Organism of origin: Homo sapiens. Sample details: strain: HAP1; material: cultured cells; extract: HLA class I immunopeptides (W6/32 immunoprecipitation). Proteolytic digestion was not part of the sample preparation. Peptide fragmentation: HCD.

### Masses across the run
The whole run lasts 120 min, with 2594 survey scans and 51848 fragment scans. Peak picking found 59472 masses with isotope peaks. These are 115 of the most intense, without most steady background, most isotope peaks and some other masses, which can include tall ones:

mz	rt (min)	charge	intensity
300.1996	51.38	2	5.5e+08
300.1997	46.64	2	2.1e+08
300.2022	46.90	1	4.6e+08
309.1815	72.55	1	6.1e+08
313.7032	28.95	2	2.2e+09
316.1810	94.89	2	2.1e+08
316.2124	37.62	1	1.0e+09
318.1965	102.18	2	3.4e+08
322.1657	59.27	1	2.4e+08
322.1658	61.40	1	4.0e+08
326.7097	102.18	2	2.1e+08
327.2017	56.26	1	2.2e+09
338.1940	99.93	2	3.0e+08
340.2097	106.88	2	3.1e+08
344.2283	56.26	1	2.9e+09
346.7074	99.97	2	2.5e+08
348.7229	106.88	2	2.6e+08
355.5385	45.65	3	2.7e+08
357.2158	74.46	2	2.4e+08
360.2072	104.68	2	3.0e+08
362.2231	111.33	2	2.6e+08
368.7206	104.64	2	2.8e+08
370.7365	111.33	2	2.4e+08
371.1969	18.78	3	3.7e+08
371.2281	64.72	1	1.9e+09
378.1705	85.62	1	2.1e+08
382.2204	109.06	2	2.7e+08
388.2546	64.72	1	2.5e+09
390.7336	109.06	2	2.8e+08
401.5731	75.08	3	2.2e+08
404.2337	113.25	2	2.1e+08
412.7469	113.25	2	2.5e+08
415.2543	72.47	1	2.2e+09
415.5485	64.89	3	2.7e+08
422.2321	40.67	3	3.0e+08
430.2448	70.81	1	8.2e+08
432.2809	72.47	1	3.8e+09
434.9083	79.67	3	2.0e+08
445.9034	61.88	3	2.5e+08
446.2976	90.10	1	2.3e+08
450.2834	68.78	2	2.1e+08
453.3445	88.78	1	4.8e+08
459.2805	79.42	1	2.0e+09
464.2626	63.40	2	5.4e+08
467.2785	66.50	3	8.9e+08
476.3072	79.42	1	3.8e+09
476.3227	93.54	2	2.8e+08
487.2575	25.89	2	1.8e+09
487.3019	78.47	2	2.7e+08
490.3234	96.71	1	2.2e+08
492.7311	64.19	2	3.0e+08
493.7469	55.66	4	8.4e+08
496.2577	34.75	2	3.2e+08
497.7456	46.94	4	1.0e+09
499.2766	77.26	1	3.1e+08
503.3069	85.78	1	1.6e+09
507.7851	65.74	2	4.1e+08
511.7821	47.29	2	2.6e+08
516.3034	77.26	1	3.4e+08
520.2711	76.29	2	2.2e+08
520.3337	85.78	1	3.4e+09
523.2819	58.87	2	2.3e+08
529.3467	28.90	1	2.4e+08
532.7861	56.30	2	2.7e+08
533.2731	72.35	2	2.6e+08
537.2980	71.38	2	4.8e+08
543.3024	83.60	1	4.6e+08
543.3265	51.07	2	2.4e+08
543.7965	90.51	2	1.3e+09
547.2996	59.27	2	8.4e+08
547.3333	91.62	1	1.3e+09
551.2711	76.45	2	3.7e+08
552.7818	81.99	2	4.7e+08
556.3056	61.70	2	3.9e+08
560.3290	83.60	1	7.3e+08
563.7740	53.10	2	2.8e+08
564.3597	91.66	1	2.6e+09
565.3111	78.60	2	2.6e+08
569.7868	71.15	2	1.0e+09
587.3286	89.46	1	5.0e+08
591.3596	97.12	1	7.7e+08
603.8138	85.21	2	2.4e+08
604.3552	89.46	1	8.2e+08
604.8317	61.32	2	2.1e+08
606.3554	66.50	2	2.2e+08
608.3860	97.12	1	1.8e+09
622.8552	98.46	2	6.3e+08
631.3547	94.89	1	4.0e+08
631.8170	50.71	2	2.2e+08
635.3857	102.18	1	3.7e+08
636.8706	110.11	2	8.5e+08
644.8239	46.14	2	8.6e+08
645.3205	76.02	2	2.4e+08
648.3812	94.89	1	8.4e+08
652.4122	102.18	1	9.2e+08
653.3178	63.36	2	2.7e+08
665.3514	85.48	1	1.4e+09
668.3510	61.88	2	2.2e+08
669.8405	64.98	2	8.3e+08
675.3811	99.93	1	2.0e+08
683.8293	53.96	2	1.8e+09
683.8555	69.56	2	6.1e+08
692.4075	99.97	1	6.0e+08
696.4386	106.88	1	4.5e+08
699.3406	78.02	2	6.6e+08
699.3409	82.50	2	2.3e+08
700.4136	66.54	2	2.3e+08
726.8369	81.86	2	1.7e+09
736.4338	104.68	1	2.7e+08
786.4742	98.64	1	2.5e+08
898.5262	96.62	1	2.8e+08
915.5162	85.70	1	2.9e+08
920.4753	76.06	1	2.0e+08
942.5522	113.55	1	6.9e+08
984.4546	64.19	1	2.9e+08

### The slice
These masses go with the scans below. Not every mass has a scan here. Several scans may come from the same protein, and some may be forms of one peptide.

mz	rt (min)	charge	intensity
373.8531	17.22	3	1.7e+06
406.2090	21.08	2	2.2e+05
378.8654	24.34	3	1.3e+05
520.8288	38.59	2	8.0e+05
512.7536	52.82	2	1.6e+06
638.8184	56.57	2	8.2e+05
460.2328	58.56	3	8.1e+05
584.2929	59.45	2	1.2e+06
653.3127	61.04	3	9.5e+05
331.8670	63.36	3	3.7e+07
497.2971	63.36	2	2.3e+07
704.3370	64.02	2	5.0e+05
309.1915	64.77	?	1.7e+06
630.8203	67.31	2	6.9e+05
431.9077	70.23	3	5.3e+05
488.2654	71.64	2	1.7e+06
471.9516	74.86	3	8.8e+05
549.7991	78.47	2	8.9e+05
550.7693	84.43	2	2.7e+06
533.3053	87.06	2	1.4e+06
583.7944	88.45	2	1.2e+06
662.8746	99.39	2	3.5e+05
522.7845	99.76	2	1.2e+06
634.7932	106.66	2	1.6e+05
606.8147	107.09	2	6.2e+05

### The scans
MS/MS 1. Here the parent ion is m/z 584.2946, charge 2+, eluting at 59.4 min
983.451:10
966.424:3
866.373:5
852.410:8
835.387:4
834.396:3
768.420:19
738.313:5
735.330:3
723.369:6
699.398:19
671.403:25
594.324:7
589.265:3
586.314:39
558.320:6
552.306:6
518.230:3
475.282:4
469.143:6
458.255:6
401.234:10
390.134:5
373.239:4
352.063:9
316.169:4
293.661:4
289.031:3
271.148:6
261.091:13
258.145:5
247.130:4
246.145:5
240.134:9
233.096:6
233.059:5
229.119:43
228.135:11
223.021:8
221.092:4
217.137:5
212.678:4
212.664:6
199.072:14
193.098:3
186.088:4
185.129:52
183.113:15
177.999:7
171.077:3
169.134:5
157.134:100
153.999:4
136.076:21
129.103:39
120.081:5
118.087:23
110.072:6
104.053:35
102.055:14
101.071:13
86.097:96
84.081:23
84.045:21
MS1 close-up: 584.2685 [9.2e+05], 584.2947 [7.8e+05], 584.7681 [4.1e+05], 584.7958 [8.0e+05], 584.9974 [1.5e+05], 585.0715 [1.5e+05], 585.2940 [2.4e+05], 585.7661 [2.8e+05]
Candidate sequences:
* ALMEEKGYQV | 99%
From: E3 ubiquitin-protein ligase RBBP6 (RBBP6, Q7Z6E9)
Peak assignments:
- 84.045: Imm-E-H2O
- 84.081: Imm-K-NH3
- 86.097: Imm-L/I
- 101.071: Imm-Q
- 102.055: Imm-E
- 104.053: Imm-M
- 118.087: y1+
- 136.076: Imm-Y
- 157.134: a2+
- 185.129: b2+
- 193.098: int(GY-CO)
- 221.092: int(GY)
- 228.135: y2-H2O+
- 229.119: y2-NH3+
- 233.096: int(ME-CO)
- 240.134: int(EK-H2O)
- 246.145: y2+
- 258.145: int(EK)
- 261.091: int(ME)
- 316.169: b3+
- 390.134: int(MEE)
- 518.230: int(MEEK)
- 594.324: y5+
- 723.369: y6+
- 834.396: y7-H2O+
- 835.387: y7-NH3+
- 852.410: y7+
- 966.424: y8-NH3+
- 983.451: y8+

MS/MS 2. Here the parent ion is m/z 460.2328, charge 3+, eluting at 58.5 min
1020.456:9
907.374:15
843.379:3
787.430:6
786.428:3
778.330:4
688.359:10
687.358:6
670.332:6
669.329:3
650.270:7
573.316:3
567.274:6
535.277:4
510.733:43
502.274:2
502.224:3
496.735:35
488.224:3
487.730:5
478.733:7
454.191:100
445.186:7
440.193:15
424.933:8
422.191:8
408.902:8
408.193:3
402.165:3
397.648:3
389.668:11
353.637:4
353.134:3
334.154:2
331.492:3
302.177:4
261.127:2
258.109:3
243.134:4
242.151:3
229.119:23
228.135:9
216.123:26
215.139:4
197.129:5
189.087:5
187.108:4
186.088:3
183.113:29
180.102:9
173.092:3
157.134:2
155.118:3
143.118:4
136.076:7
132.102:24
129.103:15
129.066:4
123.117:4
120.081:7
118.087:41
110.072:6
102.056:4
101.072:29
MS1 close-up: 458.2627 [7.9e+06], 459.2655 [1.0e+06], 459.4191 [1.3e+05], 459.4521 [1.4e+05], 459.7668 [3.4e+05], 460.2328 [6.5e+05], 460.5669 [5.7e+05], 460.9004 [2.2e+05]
Candidate sequences:
* LM(+15.99)DHHQEILQV | 99%
From: DEP domain-containing protein 1A (DEPDC1, Q5TB30)
Peak assignments:
- 101.072: Imm-Q
- 102.056: Imm-E
- 110.072: Imm-H
- 118.087: y1+
- 197.129: b2-CH4SO+
- 215.139: int(EI-CO)
- 228.135: y2-H2O+
- 229.119: y2-NH3+
- 242.151: int(LQ)
- 243.134: int(EI)
- 258.109: int(QE)
- 261.127: b2+
- 389.668: b6++
- 445.186: b7-H2O++
- 454.191: b7++
- 502.224: b8-NH3++
- 502.274: y8++
- 510.733: b8++
- 567.274: b9++
- 650.270: b5+
- 778.330: b6+
- 843.379: b7-CH4SO+
- 907.374: b7+
- 1020.456: b8+

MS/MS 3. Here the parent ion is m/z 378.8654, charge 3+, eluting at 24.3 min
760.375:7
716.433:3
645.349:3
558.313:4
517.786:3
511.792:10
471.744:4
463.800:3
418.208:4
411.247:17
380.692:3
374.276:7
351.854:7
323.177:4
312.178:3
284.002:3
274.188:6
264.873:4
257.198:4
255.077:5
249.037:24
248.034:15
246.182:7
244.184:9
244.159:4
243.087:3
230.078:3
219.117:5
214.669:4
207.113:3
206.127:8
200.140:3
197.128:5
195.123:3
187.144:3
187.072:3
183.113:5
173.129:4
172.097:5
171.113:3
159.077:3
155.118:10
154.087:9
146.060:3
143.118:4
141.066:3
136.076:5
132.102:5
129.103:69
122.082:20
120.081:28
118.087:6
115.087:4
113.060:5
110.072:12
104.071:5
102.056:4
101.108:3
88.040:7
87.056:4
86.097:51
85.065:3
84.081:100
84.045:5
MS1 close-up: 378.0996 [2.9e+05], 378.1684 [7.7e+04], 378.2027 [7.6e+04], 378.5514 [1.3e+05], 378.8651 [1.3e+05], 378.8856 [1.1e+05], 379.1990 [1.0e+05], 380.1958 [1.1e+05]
Candidate sequences:
* KM(+15.99)VDSFHRV | 99%
From: Liprin-alpha-3 (PPFIA3, O75145)
Peak assignments:
- 84.081: Imm-K-NH3
- 88.040: Imm-D
- 101.108: a1+
- 110.072: Imm-H
- 118.087: y1+
- 120.081: Imm-F
- 206.127: y3++
- 274.188: y2+
- 323.177: y5++
- 380.692: y6++
- 411.247: y3+
- 558.313: y4+
- 645.349: y5+
- 760.375: y6+

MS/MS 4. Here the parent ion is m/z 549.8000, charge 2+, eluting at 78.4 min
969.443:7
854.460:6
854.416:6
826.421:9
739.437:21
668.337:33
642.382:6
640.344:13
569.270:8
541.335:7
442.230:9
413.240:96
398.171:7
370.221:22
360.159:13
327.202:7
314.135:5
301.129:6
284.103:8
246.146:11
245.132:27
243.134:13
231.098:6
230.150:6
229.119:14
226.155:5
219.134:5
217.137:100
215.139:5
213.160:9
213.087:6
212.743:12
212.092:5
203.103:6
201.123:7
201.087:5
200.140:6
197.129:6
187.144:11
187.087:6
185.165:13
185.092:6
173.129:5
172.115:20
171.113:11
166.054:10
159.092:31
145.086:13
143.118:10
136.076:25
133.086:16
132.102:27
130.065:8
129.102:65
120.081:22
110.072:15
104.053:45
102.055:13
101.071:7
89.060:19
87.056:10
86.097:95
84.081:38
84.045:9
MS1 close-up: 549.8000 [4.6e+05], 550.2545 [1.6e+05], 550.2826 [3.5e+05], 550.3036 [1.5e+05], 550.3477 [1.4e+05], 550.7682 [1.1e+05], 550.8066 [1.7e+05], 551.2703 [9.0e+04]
Candidate sequences:
* MLDPTKPPSL | 99%
From: UL16-binding protein 1 (ULBP1, Q9BZM6)
Peak assignments:
- 84.081: Imm-K-NH3
- 86.097: Imm-L/I
- 104.053: Imm-M
- 132.102: y1+
- 185.092: int(PS)
- 201.123: y2-H2O+
- 213.087: int(DP)
- 217.137: a2+
- 219.134: y2+
- 226.155: int(KP)
- 229.119: int(LD)
- 230.150: int(TK)
- 245.132: b2+
- 314.135: int(DPT)
- 327.202: int(PTK)
- 360.159: b3+
- 370.221: y7++
- 413.240: y4+
- 442.230: int(DPTK)
- 541.335: y5+
- 642.382: y6+
- 739.437: y7+
- 854.460: y8+

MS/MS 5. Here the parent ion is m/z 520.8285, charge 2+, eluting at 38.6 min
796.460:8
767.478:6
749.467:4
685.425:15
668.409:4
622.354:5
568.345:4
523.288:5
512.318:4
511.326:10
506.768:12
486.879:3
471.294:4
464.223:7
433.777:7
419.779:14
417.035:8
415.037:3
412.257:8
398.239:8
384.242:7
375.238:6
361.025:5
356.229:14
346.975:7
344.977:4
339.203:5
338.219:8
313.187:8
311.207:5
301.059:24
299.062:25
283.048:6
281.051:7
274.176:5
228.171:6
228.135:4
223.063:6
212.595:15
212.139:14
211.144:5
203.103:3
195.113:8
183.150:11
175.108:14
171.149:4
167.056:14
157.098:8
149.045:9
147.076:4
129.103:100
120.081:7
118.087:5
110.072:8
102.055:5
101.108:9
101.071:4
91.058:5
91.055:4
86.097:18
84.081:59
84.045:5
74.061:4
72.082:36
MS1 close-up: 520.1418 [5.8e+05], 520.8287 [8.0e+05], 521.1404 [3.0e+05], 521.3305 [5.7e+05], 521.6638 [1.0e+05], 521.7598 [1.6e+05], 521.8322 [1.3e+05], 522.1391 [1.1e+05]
Candidate sequences:
* KVQPSKVVGV | 99%
From: YEATS domain-containing protein 2 (YEATS2, Q9ULM3)
Peak assignments:
- 72.082: Imm-V
- 84.045: Imm-Q-NH3
- 84.081: Imm-K-NH3
- 101.071: Imm-Q
- 101.108: a1+
- 118.087: y1+
- 157.098: y2-H2O+
- 175.108: y2+
- 211.144: b2-NH3+
- 228.171: b2+
- 274.176: y3+
- 313.187: int(PSK)
- 338.219: b3-H2O+
- 339.203: b3-NH3+
- 356.229: b3+
- 375.238: b7-H2O++
- 384.242: b7++
- 398.239: y8-H2O++
- 412.257: int(PSKV)
- 433.777: b8++
- 511.326: int(PSKVV)
- 512.318: parent-NH3++
- 523.288: b5-NH3+
- 568.345: int(PSKVVG)
- 668.409: b6+
- 685.425: y7+
- 749.467: b7-H2O+
- 767.478: b7+
- 796.460: y8-NH3+

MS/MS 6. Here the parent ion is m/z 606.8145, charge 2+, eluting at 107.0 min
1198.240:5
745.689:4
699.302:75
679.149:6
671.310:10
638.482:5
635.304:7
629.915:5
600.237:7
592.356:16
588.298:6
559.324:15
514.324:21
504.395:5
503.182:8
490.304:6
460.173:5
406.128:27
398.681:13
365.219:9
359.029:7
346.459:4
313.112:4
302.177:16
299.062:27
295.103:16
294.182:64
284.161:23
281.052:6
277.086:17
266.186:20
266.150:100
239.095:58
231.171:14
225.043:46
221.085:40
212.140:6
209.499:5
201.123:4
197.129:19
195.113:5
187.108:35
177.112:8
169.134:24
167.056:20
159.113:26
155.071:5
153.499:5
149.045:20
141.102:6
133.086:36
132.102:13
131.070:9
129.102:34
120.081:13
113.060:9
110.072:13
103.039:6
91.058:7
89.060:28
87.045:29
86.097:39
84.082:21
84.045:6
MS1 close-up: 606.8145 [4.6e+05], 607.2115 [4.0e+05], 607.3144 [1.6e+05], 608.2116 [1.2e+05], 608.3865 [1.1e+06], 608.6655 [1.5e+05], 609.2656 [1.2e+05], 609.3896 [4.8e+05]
Candidate sequences:
* M(+15.99)EEPPVPVSVL | 99%
From: Polyamine-transporting ATPase 13A2 (ATP13A2, Q9NQ11)
Peak assignments:
- 84.045: Imm-E-H2O
- 86.097: Imm-L/I
- 132.102: y1+
- 231.171: y2+
- 277.086: b2+
- 406.128: b3+
- 503.182: b4+
- 514.324: y5+
- 600.237: b5+
- 635.304: b6-CH4SO+
- 671.310: a6+
- 699.302: b6+

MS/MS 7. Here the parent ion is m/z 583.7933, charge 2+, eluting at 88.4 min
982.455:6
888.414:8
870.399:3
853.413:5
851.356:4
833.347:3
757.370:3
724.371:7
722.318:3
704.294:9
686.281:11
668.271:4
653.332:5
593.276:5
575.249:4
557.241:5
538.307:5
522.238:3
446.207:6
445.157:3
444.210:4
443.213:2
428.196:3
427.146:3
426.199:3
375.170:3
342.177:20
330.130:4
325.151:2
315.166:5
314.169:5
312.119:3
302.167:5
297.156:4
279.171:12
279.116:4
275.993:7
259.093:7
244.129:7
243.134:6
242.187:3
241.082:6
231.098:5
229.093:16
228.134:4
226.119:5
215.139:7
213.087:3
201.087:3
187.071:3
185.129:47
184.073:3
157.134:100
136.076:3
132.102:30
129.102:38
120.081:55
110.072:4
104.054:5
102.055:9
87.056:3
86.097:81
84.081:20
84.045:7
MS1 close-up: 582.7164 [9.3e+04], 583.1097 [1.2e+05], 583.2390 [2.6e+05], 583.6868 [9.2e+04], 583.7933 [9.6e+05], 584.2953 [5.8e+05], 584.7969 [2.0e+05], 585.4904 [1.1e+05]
Candidate sequences:
* ALEEADKMFL | 99%
From: EP300-interacting inhibitor of differentiation 1 (EID1, Q9Y6B2)
Peak assignments:
- 84.045: Imm-E-H2O
- 84.081: Imm-K-NH3
- 86.097: Imm-L/I
- 102.055: Imm-E
- 104.054: Imm-M
- 120.081: Imm-F
- 132.102: y1+
- 157.134: a2+
- 185.129: b2+
- 187.071: int(AD)
- 201.087: int(EA)
- 215.139: int(LE-CO)
- 231.098: int(EE-CO)
- 241.082: int(EE-H2O)
- 243.134: int(LE)
- 244.129: int(DK)
- 259.093: int(EE)
- 279.116: int(MF)
- 279.171: y2+
- 312.119: int(EEA-H2O)
- 314.169: b3+
- 315.166: int(ADK)
- 330.130: int(EEA)
- 375.170: int(DKM)
- 443.213: b4+
- 444.210: int(EADK)
- 445.157: int(EEAD)
- 446.207: int(ADKM)
- 522.238: int(DKMF)
- 538.307: y4+
- 653.332: y5+
- 724.371: y6+
- 757.370: b7+
- 853.413: y7+
- 870.399: b8-H2O+
- 888.414: b8+
- 982.455: y8+

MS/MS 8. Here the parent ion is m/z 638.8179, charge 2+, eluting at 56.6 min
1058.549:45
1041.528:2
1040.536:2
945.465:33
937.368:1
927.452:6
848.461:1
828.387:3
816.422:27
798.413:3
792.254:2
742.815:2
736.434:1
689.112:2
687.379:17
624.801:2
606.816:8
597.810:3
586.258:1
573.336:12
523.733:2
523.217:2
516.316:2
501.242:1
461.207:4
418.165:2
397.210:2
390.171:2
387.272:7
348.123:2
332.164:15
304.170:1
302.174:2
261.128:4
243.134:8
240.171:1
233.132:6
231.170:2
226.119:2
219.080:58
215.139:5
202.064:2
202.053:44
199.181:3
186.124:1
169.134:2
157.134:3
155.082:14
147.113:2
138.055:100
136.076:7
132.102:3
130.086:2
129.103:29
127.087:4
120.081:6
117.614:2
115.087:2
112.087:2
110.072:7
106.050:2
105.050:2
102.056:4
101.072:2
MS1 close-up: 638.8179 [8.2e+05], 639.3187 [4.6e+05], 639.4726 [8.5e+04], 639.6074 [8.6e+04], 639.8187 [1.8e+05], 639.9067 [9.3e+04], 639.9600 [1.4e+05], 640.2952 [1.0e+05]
Candidate sequences:
* AM(+15.99)LEENGERVL | 99%
From: NudC domain-containing protein 3 (NUDCD3, Q8IVD9)
Peak assignments:
- 102.056: Imm-E
- 112.087: Imm-R-NH3
- 132.102: y1+
- 155.082: b2-CH4SO+
- 215.139: int(LE-CO)
- 219.080: b2+
- 231.170: y2+
- 233.132: int(M(+15.99)L-CO)
- 243.134: int(LE)
- 261.128: int(M(+15.99)L)
- 304.170: a3+
- 332.164: b3+
- 387.272: y3+
- 390.171: int(M(+15.99)LE)
- 397.210: b4-CH4SO+
- 461.207: b4+
- 516.316: y4+
- 523.733: b9++
- 573.336: y5+
- 606.816: parent-CH4SO++
- 687.379: y6+
- 798.413: y7-H2O+
- 816.422: y7+
- 927.452: y8-H2O+
- 945.465: y8+
- 1040.536: y9-H2O+
- 1041.528: y9-NH3+
- 1058.549: y9+

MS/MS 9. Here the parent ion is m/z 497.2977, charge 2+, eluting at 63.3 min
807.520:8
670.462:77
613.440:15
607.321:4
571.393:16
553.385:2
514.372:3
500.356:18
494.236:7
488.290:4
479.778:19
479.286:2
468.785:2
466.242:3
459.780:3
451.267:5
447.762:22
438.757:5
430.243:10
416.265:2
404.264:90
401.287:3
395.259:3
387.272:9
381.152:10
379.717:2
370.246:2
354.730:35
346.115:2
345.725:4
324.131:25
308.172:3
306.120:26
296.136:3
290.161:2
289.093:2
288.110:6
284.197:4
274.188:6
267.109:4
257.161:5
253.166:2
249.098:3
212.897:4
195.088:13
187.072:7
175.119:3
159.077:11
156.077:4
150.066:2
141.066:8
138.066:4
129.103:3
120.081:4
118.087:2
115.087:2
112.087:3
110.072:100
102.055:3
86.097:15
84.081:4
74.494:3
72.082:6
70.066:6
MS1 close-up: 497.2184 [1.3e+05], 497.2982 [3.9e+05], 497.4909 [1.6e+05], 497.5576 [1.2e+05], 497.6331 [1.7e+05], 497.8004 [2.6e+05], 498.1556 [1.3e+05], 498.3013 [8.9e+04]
Candidate sequences:
* GEHGLIIRV | 99%
From: Nardilysin (NRDC, O43847)
Peak assignments:
- 72.082: Imm-V
- 86.097: Imm-L/I
- 102.055: Imm-E
- 110.072: Imm-H
- 112.087: Imm-R-NH3
- 118.087: y1+
- 159.077: a2+
- 187.072: b2+
- 195.088: int(HG)
- 249.098: int(EH-H2O)
- 257.161: y2-NH3+
- 267.109: int(EH)
- 274.188: y2+
- 284.197: int(GLI)
- 296.136: a3+
- 306.120: b3-H2O+
- 308.172: int(HGL)
- 324.131: b3+
- 370.246: y3-NH3+
- 381.152: b4+
- 387.272: y3+
- 404.264: y7++
- 430.243: b8-NH3++
- 438.757: b8++
- 459.780: y8-H2O++
- 466.242: a5+
- 468.785: y8++
- 488.290: parent-H2O++
- 494.236: b5+
- 500.356: y4+
- 607.321: b6+
- 613.440: y5+
- 670.462: y6+
- 807.520: y7+

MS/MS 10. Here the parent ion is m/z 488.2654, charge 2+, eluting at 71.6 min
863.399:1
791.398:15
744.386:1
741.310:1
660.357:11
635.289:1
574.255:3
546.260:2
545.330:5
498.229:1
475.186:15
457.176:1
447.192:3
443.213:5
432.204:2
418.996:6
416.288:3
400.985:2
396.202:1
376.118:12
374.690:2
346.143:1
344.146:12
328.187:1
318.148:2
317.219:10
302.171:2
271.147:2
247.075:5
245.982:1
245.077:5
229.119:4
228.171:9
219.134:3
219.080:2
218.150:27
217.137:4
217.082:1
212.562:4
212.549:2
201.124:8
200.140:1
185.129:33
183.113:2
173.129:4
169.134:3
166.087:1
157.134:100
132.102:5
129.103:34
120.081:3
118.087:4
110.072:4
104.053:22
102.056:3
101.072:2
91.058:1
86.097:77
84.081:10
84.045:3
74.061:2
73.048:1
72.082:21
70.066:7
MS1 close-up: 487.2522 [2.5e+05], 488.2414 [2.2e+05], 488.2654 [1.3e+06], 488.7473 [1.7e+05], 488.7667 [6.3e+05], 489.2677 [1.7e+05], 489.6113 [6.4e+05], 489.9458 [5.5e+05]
Candidate sequences:
* ALMDEVVKA | 99%
From: Phosphoglycerate kinase 1 (PGK1, P00558)
Peak assignments:
- 72.082: Imm-V
- 84.045: Imm-E-H2O
- 84.081: Imm-K-NH3
- 86.097: Imm-L/I
- 102.056: Imm-E
- 104.053: Imm-M
- 157.134: a2+
- 185.129: b2+
- 200.140: y2-H2O+
- 201.124: y2-NH3+
- 217.082: int(DE-CO)
- 218.150: y2+
- 219.080: int(MD-CO)
- 228.171: int(VK)
- 229.119: int(EV)
- 245.077: int(DE)
- 247.075: int(MD)
- 317.219: y3+
- 328.187: int(EVV)
- 344.146: int(DEV)
- 376.118: int(MDE)
- 396.202: y7++
- 416.288: y4+
- 443.213: int(DEVV)
- 475.186: int(MDEV)
- 545.330: y5+
- 660.357: y6+
- 791.398: y7+

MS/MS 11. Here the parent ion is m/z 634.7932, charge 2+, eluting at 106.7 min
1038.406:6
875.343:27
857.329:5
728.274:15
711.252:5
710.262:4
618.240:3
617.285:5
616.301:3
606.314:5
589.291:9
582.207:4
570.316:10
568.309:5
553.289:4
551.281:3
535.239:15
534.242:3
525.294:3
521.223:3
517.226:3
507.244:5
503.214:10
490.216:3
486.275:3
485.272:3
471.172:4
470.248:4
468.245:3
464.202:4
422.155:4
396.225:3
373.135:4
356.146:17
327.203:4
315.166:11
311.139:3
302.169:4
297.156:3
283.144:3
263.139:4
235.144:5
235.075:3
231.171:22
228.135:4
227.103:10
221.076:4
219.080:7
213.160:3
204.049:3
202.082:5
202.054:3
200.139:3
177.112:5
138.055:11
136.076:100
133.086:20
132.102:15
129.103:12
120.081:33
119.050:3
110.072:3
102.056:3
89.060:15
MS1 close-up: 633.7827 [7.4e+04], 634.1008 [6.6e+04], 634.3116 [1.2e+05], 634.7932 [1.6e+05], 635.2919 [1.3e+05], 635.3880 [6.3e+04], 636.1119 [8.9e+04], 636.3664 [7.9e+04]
Candidate sequences:
* QEDPEEFYVL | 99%
From: UBX domain-containing protein 6 (UBXN6, Q9BZV1)
Peak assignments:
- 102.056: Imm-E
- 120.081: Imm-F
- 132.102: y1+
- 136.076: Imm-Y
- 213.160: y2-H2O+
- 227.103: int(PE)
- 231.171: y2+
- 235.144: int(YV-CO)
- 263.139: int(YV)
- 283.144: int(FY-CO)
- 311.139: int(FY)
- 356.146: int(PEE)
- 373.135: b3+
- 471.172: int(EDPE)
- 503.214: int(PEEF)
- 582.207: b5-NH3+
- 710.262: b6-H2O+
- 711.252: b6-NH3+
- 728.274: b6+
- 857.329: b7-H2O+
- 875.343: b7+
- 1038.406: b8+

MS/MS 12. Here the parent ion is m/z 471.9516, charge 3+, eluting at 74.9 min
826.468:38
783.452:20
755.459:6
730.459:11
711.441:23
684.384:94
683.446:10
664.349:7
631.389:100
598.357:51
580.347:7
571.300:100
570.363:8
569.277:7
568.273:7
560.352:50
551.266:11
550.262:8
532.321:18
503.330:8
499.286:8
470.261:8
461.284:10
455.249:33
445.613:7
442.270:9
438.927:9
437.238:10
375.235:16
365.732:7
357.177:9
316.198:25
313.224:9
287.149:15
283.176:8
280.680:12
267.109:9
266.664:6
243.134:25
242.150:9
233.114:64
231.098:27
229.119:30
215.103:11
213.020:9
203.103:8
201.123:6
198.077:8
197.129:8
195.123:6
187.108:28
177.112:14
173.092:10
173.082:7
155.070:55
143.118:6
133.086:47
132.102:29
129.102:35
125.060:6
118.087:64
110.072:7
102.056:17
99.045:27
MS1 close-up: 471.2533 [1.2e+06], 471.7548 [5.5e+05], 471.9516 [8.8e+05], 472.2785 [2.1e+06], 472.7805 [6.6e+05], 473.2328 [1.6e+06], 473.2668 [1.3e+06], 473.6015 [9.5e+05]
Candidate sequences:
* RLWDLVAGKTRV | 98%
From: Pleiotropic regulator 1 (PLRG1, O43660)
Peak assignments:
- 118.087: y1+
- 280.680: y5++
- 316.198: y6++
- 365.732: y7++
- 375.235: y3+
- 503.330: y4+
- 560.352: y5+
- 571.300: b4+
- 631.389: y6+
- 684.384: b5+
- 730.459: y7+
- 755.459: a6+
- 783.452: b6+

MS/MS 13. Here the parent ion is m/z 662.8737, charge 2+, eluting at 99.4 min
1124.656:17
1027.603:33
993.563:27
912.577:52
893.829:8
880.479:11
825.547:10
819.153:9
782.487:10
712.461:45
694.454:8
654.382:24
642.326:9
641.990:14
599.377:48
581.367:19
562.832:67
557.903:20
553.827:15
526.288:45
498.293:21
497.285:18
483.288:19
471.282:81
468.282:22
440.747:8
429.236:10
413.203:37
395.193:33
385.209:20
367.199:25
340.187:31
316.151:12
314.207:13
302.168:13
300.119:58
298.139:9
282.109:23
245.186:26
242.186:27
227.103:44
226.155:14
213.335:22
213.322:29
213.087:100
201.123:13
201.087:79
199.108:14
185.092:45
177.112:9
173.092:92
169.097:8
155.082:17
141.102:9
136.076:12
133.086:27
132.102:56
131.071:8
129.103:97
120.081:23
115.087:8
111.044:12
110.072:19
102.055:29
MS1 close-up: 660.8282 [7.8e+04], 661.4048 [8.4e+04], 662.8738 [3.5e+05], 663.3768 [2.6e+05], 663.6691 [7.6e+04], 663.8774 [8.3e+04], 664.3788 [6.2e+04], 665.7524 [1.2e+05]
Candidate sequences:
* AEPDSILKPELL | 99%
From: UBX domain-containing protein 6 (UBXN6, Q9BZV1)
Peak assignments:
- 102.055: Imm-E
- 132.102: y1+
- 173.092: a2+
- 201.087: b2+
- 245.186: y2+
- 282.109: int(PDS-H2O)
- 298.139: b3+
- 300.119: int(PDS)
- 314.207: int(SIL)
- 316.151: int(DSI)
- 340.187: int(PEL)
- 413.203: int(PDSI)
- 429.236: int(DSIL)
- 468.282: int(LKPE)
- 471.282: y4+
- 526.288: int(PDSIL)
- 553.827: y10-H2O++
- 562.832: y10++
- 581.367: y5-H2O+
- 599.377: y5+
- 654.382: int(PDSILK)
- 694.454: y6-H2O+
- 712.461: y6+
- 825.547: y7+
- 912.577: y8+
- 1027.603: y9+
- 1124.656: y10+

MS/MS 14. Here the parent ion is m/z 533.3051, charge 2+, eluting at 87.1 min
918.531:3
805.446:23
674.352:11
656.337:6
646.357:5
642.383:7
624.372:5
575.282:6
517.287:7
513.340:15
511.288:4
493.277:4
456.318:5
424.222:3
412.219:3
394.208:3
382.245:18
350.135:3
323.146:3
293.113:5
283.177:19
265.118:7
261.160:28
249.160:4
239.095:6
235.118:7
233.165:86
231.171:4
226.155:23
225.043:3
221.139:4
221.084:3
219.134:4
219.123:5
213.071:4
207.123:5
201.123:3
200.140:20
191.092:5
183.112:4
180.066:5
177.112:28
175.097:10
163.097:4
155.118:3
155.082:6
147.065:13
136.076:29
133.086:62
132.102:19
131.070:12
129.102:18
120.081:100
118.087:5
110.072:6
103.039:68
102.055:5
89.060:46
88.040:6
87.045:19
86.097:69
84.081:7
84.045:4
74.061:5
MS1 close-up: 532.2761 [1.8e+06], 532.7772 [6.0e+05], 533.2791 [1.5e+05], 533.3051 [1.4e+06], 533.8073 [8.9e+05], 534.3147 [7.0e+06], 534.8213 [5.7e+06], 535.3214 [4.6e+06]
Candidate sequences:
* FLYEGPKVI | 99%
From: TBC1 domain family member 2B (TBC1D2B, Q9UPU7)
Peak assignments:
- 84.045: Imm-E-H2O
- 84.081: Imm-K-NH3
- 86.097: Imm-L/I
- 102.055: Imm-E
- 120.081: Imm-F
- 132.102: y1+
- 136.076: Imm-Y
- 155.082: int(GP)
- 226.155: int(PK)
- 231.171: y2+
- 233.165: a2+
- 261.160: b2+
- 265.118: int(YE-CO)
- 283.177: int(GPK)
- 293.113: int(YE)
- 350.135: int(YEG)
- 382.245: int(GPKV)
- 412.219: int(EGPK)
- 424.222: b3+
- 456.318: y4+
- 513.340: y5+
- 624.372: y6-H2O+
- 642.383: y6+
- 805.446: y7+
- 918.531: y8+

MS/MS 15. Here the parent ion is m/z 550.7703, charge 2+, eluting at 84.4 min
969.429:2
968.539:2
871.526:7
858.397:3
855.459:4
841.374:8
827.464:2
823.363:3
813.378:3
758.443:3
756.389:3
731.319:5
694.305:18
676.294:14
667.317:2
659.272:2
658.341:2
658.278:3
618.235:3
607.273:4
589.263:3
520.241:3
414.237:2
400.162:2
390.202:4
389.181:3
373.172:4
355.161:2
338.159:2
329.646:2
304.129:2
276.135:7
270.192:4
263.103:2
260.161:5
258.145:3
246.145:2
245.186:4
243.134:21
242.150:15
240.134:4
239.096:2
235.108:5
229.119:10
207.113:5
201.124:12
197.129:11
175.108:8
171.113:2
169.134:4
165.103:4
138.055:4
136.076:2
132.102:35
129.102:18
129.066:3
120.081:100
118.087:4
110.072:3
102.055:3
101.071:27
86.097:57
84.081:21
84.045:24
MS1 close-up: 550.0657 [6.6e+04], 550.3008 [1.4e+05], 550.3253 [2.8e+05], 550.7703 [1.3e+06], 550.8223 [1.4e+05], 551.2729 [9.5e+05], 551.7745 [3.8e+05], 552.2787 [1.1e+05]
Candidate sequences:
* KEDFSSFQL | 99%
From: Homeobox protein TGIF2 (TGIF2, Q9GZN2)
Peak assignments:
- 84.045: Imm-E-H2O
- 84.081: Imm-K-NH3
- 86.097: Imm-L/I
- 101.071: Imm-Q
- 102.055: Imm-E
- 120.081: Imm-F
- 132.102: y1+
- 207.113: int(FS-CO)
- 235.108: int(FS)
- 240.134: b2-H2O+
- 242.150: y2-H2O+
- 243.134: y2-NH3+
- 258.145: b2+
- 260.161: y2+
- 263.103: int(DF)
- 276.135: int(FQ)
- 355.161: b3-H2O+
- 373.172: b3+
- 390.202: y3-NH3+
- 520.241: b4+
- 589.263: b5-H2O+
- 607.273: b5+
- 676.294: b6-H2O+
- 694.305: b6+
- 813.378: a7+
- 823.363: b7-H2O+
- 841.374: b7+
- 969.429: b8+
Likely interfering peptide: VEIEREVLL, 2+, precursor 550.32. Ions: b2+ 229.119, y2+ 245.186, b6+ 756.389, y6+ 758.443, b7+ 855.459, y7+ 871.526, b8+ 968.539

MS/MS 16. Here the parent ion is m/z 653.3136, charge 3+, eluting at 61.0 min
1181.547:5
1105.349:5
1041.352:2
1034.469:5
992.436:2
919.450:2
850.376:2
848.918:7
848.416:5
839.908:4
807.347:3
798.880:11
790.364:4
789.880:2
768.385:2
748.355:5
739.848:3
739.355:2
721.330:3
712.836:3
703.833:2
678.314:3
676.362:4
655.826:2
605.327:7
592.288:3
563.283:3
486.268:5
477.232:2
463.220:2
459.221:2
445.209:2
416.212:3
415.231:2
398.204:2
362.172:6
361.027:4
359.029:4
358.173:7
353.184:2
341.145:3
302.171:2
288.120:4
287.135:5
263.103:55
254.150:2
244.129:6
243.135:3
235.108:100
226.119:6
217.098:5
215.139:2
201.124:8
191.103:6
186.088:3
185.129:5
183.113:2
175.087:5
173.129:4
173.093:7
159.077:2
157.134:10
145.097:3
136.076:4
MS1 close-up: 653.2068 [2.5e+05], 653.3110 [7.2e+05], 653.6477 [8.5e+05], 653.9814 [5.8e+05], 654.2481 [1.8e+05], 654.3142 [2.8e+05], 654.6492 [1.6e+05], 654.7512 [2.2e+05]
Candidate sequences:
* DFVTADKFDENAKTGQAT | 99%
From: Phosphoglycerate kinase 1 (PGK1, P00558)
Peak assignments:
- 159.077: int(TG)
- 173.093: y2-H2O+
- 173.129: int(VT-CO)
- 183.113: int(VT-H2O)
- 186.088: int(NA)
- 191.103: y2+
- 201.124: int(VT)
- 235.108: a2+
- 244.129: int(DK)
- 263.103: b2+
- 287.135: int(TGQ)
- 288.120: int(TAD)
- 358.173: y4-H2O+
- 362.172: b3+
- 415.231: int(NAKT)
- 416.212: int(TADK)
- 445.209: b4-H2O+
- 459.221: y5-H2O+
- 463.220: b4+
- 477.232: y5+
- 605.327: y6+
- 676.362: y7+
- 703.833: y13-H2O++
- 712.836: y13++
- 739.355: y14-H2O++
- 739.848: y14-NH3++
- 748.355: y14++
- 789.880: y15-H2O++
- 790.364: y15-NH3++
- 798.880: y15++
- 839.908: y16-NH3++
- 848.416: y16++
- 848.918: y16++ isotope
- 919.450: y9+
- 1034.469: y10+
- 1181.547: y11+

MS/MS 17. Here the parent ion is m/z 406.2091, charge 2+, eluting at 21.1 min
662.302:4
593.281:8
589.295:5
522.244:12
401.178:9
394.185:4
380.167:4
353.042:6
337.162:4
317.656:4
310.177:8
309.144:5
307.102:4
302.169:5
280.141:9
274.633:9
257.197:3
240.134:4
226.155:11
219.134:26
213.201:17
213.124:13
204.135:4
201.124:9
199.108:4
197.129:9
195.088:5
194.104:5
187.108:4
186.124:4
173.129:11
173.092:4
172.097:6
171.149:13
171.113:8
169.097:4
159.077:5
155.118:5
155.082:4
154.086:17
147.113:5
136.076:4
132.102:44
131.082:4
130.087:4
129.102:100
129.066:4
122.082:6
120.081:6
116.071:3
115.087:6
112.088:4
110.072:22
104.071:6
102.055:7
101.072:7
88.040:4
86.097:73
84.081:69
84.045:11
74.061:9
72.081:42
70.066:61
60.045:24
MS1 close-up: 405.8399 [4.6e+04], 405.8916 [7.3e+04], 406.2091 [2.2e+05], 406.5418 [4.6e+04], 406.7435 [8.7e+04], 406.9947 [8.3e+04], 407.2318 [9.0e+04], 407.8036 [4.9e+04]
Candidate sequences:
* AAHGGQASL | 99%
From: YEATS domain-containing protein 2 (YEATS2, Q9ULM3)
Peak assignments:
- 60.045: Imm-S
- 84.045: Imm-Q-NH3
- 86.097: Imm-L/I
- 101.072: Imm-Q
- 110.072: Imm-H
- 115.087: a2+
- 132.102: y1+
- 201.124: y2-H2O+
- 219.134: y2+
- 280.141: b3+
- 337.162: b4+
- 380.167: int(HGGQ)
- 394.185: b5+
- 522.244: b6+
- 593.281: b7+
- 662.302: b8-H2O+

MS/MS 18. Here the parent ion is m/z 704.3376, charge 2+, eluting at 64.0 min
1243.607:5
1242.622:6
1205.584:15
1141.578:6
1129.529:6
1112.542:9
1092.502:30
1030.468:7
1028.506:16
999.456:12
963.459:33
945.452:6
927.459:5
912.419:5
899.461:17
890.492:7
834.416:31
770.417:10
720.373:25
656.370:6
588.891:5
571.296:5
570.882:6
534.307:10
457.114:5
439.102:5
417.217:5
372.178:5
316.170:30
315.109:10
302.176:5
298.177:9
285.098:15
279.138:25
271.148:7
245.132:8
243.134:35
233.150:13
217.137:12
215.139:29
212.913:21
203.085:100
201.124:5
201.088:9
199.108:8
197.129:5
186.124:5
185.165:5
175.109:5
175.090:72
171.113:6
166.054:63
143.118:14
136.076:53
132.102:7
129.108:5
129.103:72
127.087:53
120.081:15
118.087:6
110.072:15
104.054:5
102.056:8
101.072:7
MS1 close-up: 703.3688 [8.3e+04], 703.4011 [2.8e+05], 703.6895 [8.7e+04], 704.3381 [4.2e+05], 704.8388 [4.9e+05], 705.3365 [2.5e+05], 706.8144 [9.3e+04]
Candidate sequences:
* AMLEENGERVLM(+15.99) | 99%
From: NudC domain-containing protein 3 (NUDCD3, Q8IVD9)
Peak assignments:
- 102.056: Imm-E
- 104.054: Imm-M
- 166.054: y1+
- 175.090: a2+
- 203.085: b2+
- 215.139: y2-CH4SO+
- 217.137: int(ML-CO)
- 243.134: int(LE)
- 245.132: int(ML)
- 279.138: y2+
- 316.170: b3+
- 372.178: int(LEE)
- 534.307: y4+
- 656.370: y6-CH4SO+
- 720.373: y6+
- 770.417: y7-CH4SO+
- 834.416: y7+
- 899.461: y8-CH4SO+
- 945.452: y8-H2O+
- 963.459: y8+
- 1028.506: y9-CH4SO+
- 1030.468: b9+
- 1092.502: y9+
- 1129.529: b10+
- 1205.584: y10+
- 1242.622: b11+

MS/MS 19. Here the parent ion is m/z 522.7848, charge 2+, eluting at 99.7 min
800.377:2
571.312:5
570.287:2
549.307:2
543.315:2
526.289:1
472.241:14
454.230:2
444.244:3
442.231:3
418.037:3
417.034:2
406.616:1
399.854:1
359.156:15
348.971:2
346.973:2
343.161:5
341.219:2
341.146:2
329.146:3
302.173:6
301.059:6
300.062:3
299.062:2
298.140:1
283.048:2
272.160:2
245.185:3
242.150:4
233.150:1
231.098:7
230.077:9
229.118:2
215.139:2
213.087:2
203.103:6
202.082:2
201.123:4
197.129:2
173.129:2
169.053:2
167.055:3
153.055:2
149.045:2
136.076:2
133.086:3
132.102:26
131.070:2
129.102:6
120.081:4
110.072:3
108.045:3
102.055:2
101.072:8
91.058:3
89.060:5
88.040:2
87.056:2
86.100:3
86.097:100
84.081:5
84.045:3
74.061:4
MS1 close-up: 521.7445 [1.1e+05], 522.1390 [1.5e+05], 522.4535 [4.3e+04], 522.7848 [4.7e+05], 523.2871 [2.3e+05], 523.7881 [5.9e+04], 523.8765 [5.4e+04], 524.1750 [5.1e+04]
Candidate sequences:
* TEQLVNDIL | 99%
From: YEATS domain-containing protein 2 (YEATS2, Q9ULM3)
Peak assignments:
- 74.061: a1+
- 84.045: Imm-E-H2O
- 86.097: Imm-L/I
- 87.056: Imm-N
- 88.040: Imm-D
- 101.072: Imm-Q
- 102.055: Imm-E
- 132.102: y1+
- 201.123: int(DI-CO)
- 202.082: int(ND-CO)
- 203.103: a2+
- 213.087: b2-H2O+
- 229.118: int(DI)
- 230.077: int(ND)
- 231.098: b2+
- 242.150: int(QL)
- 245.185: y2+
- 329.146: int(VND)
- 341.146: b3-H2O+
- 341.219: int(QLV)
- 343.161: int(NDI)
- 359.156: b3+
- 442.231: int(LVND)
- 444.244: a4+
- 454.230: b4-H2O+
- 472.241: b4+
- 543.315: a5+
- 571.312: b5+
- 800.377: b7+

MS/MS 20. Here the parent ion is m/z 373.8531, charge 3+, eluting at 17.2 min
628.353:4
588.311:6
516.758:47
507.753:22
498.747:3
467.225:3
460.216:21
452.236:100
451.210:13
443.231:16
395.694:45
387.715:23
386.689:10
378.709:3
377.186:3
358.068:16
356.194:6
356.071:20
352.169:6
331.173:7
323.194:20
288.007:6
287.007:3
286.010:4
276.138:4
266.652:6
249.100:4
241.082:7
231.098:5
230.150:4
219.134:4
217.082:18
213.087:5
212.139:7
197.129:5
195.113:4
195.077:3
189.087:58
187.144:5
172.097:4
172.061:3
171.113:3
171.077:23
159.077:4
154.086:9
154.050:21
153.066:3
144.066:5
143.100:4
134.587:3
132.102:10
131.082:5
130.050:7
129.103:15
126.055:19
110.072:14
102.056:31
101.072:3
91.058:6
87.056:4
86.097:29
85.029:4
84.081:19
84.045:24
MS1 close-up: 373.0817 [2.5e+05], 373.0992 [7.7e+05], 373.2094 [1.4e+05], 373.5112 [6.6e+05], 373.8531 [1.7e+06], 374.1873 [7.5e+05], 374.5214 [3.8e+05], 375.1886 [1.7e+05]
Candidate sequences:
* SEEEGRRGSL | 98%
From: Nardilysin (NRDC, O43847)
Peak assignments:
- 84.045: Imm-E-H2O
- 86.097: Imm-L/I
- 102.056: Imm-E
- 132.102: y1+
- 189.087: a2+
- 217.082: b2+
- 219.134: y2+
- 323.194: y6++
- 378.709: y7-H2O++
- 387.715: y7++
- 443.231: y8-H2O++
- 451.210: b8++
- 452.236: y8++
- 507.753: y9-H2O++
- 516.758: y9++
- 628.353: y6-NH3+

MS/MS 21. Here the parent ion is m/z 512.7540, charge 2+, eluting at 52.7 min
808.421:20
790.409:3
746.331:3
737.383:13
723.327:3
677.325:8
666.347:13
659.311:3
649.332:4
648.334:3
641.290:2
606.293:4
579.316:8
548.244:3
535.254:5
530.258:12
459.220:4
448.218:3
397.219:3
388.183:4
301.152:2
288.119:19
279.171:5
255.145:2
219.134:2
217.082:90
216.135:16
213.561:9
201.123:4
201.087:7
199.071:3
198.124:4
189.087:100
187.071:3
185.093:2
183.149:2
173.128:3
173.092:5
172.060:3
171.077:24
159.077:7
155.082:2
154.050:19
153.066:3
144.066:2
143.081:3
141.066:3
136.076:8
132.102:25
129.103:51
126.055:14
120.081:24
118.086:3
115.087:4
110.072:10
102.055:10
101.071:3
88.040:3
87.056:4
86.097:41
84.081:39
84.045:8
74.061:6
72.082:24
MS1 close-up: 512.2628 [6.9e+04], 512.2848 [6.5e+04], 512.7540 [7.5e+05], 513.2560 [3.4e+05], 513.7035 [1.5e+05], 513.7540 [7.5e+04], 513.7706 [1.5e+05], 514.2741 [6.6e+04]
Candidate sequences:
* SEAASKGDFL | 99%
From: Unconventional myosin-Ib (MYO1B, O43795)
Peak assignments:
- 84.045: Imm-E-H2O
- 84.081: Imm-K-NH3
- 86.097: Imm-L/I
- 88.040: Imm-D
- 102.055: Imm-E
- 115.087: int(AA-CO)
- 120.081: Imm-F
- 132.102: y1+
- 141.066: int(AS-H2O)
- 143.081: int(AA)
- 159.077: int(AS)
- 173.092: int(EA-CO)
- 189.087: a2+
- 198.124: int(SK-H2O)
- 199.071: b2-H2O+
- 201.087: int(EA)
- 216.135: int(SK)
- 217.082: b2+
- 279.171: y2+
- 288.119: b3+
- 301.152: int(KGD)
- 388.183: int(SKGD)
- 448.218: int(KGDF)
- 579.316: y5+
- 648.334: y6-H2O+
- 666.347: y6+
- 737.383: y7+
- 746.331: b8+
- 790.409: y8-H2O+
- 808.421: y8+

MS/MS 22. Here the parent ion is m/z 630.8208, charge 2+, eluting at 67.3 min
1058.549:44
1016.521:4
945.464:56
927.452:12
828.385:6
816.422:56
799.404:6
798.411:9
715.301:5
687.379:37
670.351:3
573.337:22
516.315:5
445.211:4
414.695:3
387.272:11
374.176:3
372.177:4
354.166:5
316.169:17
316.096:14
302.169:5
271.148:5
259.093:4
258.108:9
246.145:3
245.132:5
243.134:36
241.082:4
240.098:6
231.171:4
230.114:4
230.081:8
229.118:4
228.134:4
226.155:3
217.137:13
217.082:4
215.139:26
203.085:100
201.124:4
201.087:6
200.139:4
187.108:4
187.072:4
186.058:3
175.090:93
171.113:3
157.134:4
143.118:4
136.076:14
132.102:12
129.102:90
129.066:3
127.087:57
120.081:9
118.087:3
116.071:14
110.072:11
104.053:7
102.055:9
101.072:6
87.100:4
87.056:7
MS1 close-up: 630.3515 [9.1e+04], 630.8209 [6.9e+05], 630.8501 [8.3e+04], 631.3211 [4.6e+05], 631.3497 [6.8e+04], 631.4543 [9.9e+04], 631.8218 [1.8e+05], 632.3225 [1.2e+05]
Relative to scan 8, this peptide measures about 15.99 Da lighter. Shared peaks include scan 8's y2+, y3+, y4+, y5+, y6+, y7+, y8+ and y9+. Moved by the same mass: that scan's b2+ to 203.085, b3+ to 316.169, b4+ to 445.211.
Candidate sequences:
* AMLEENGERVL | 99%
From: NudC domain-containing protein 3 (NUDCD3, Q8IVD9)
Peak assignments:
- 87.056: Imm-N
- 102.055: Imm-E
- 104.053: Imm-M
- 132.102: y1+
- 175.090: a2+
- 187.072: int(GE)
- 203.085: b2+
- 215.139: int(LE-CO)
- 217.137: int(ML-CO)
- 231.171: y2+
- 241.082: int(EE-H2O)
- 243.134: int(LE)
- 245.132: int(ML)
- 259.093: int(EE)
- 316.169: b3+
- 354.166: int(LEE-H2O)
- 372.177: int(LEE)
- 374.176: int(MLE)
- 387.272: y3+
- 445.211: b4+
- 516.315: y4+
- 573.337: y5+
- 670.351: y6-NH3+
- 687.379: y6+
- 798.411: y7-H2O+
- 816.422: y7+
- 927.452: y8-H2O+
- 945.464: y8+
- 1058.549: y9+

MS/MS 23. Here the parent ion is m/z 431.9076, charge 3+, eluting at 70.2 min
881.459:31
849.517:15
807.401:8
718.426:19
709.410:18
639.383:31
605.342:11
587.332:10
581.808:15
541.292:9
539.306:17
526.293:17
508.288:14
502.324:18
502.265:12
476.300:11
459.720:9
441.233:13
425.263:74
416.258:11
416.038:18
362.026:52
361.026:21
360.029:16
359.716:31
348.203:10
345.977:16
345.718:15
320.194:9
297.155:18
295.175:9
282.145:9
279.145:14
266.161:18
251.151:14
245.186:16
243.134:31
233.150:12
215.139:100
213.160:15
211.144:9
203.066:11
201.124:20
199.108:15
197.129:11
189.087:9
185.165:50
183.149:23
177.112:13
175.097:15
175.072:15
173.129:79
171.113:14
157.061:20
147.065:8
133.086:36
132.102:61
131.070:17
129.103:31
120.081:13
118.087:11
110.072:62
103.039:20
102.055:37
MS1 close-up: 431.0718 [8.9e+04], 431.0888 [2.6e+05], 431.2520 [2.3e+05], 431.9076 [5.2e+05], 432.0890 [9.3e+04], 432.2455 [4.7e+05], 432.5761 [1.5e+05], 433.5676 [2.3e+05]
Candidate sequences:
* LESDPLHKELL | 99%
From: 2',5'-phosphodiesterase 12 (PDE12, Q6L8Q7)
Peak assignments:
- 102.055: Imm-E
- 110.072: Imm-H
- 132.102: y1+
- 215.139: a2+
- 243.134: b2+
- 245.186: y2+
- 320.194: y5++
- 348.203: int(PLH)
- 416.258: y7-H2O++
- 425.263: y7++
- 476.300: int(PLHK)
- 502.324: y4+
- 508.288: int(LHKE)
- 526.293: y9++
- 581.808: b10++
- 605.342: int(PLHKE)
- 639.383: y5+
- 718.426: int(PLHKEL)
- 849.517: y7+

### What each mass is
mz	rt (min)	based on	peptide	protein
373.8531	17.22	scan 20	SEEEGRRGSL	NRDC
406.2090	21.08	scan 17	AAHGGQASL	YEATS2
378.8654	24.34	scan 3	KM(+15.99)VDSFHRV	PPFIA3
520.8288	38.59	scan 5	KVQPSKVVGV	YEATS2
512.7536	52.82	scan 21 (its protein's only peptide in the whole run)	SEAASKGDFL	MYO1B (rests on one peptide)
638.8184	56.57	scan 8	AM(+15.99)LEENGERVL	NUDCD3
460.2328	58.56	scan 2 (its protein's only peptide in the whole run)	LM(+15.99)DHHQEILQV	DEPDC1 (rests on one peptide)
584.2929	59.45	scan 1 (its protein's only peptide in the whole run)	ALMEEKGYQV	RBBP6 (rests on one peptide)
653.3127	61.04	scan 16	DFVTADKFDENAKTGQAT	PGK1
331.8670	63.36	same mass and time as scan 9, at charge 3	GEHGLIIRV	NRDC
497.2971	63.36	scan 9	GEHGLIIRV	NRDC
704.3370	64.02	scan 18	AMLEENGERVLM(+15.99)	NUDCD3
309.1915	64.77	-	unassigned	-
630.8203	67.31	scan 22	AMLEENGERVL	NUDCD3
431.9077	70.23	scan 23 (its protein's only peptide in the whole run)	LESDPLHKELL	PDE12 (rests on one peptide)
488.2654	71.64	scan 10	ALMDEVVKA	PGK1
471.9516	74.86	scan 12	RLWDLVAGKTRV	PLRG1
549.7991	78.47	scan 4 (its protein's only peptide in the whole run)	MLDPTKPPSL	ULBP1 (rests on one peptide)
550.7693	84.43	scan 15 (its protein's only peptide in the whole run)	KEDFSSFQL	TGIF2 (rests on one peptide)
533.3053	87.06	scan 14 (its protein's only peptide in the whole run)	FLYEGPKVI	TBC1D2B (rests on one peptide)
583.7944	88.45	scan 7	ALEEADKMFL	EID1
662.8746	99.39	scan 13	AEPDSILKPELL	UBXN6
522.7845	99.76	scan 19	TEQLVNDIL	YEATS2
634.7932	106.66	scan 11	QEDPEEFYVL	UBXN6
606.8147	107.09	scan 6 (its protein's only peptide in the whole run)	M(+15.99)EEPPVPVSVL	ATP13A2 (rests on one peptide)

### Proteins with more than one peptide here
- Scans 5, 17 and 19: 3 peptides of YEATS domain-containing protein 2 (YEATS2, Q9ULM3). These scans cover residues 644-653, 913-921 and 1364-1372 of its 1422 residues.
- Scans 8, 18 and 22: 2 peptides of NudC domain-containing protein 3 (NUDCD3, Q8IVD9). These scans cover residues 227-238 of its 361 residues.
- Scans 9 and 20: 2 peptides of Nardilysin (NRDC, O43847). These scans cover residues 86-95 and 755-763 of its 1151 residues.
- Scans 10 and 16: 2 peptides of Phosphoglycerate kinase 1 (PGK1, P00558). These scans cover residues 285-302 and 354-362 of its 417 residues.
- Scans 11 and 13: 2 peptides of UBX domain-containing protein 6 (UBXN6, Q9BZV1). These scans cover residues 233-242 and 423-434 of its 441 residues.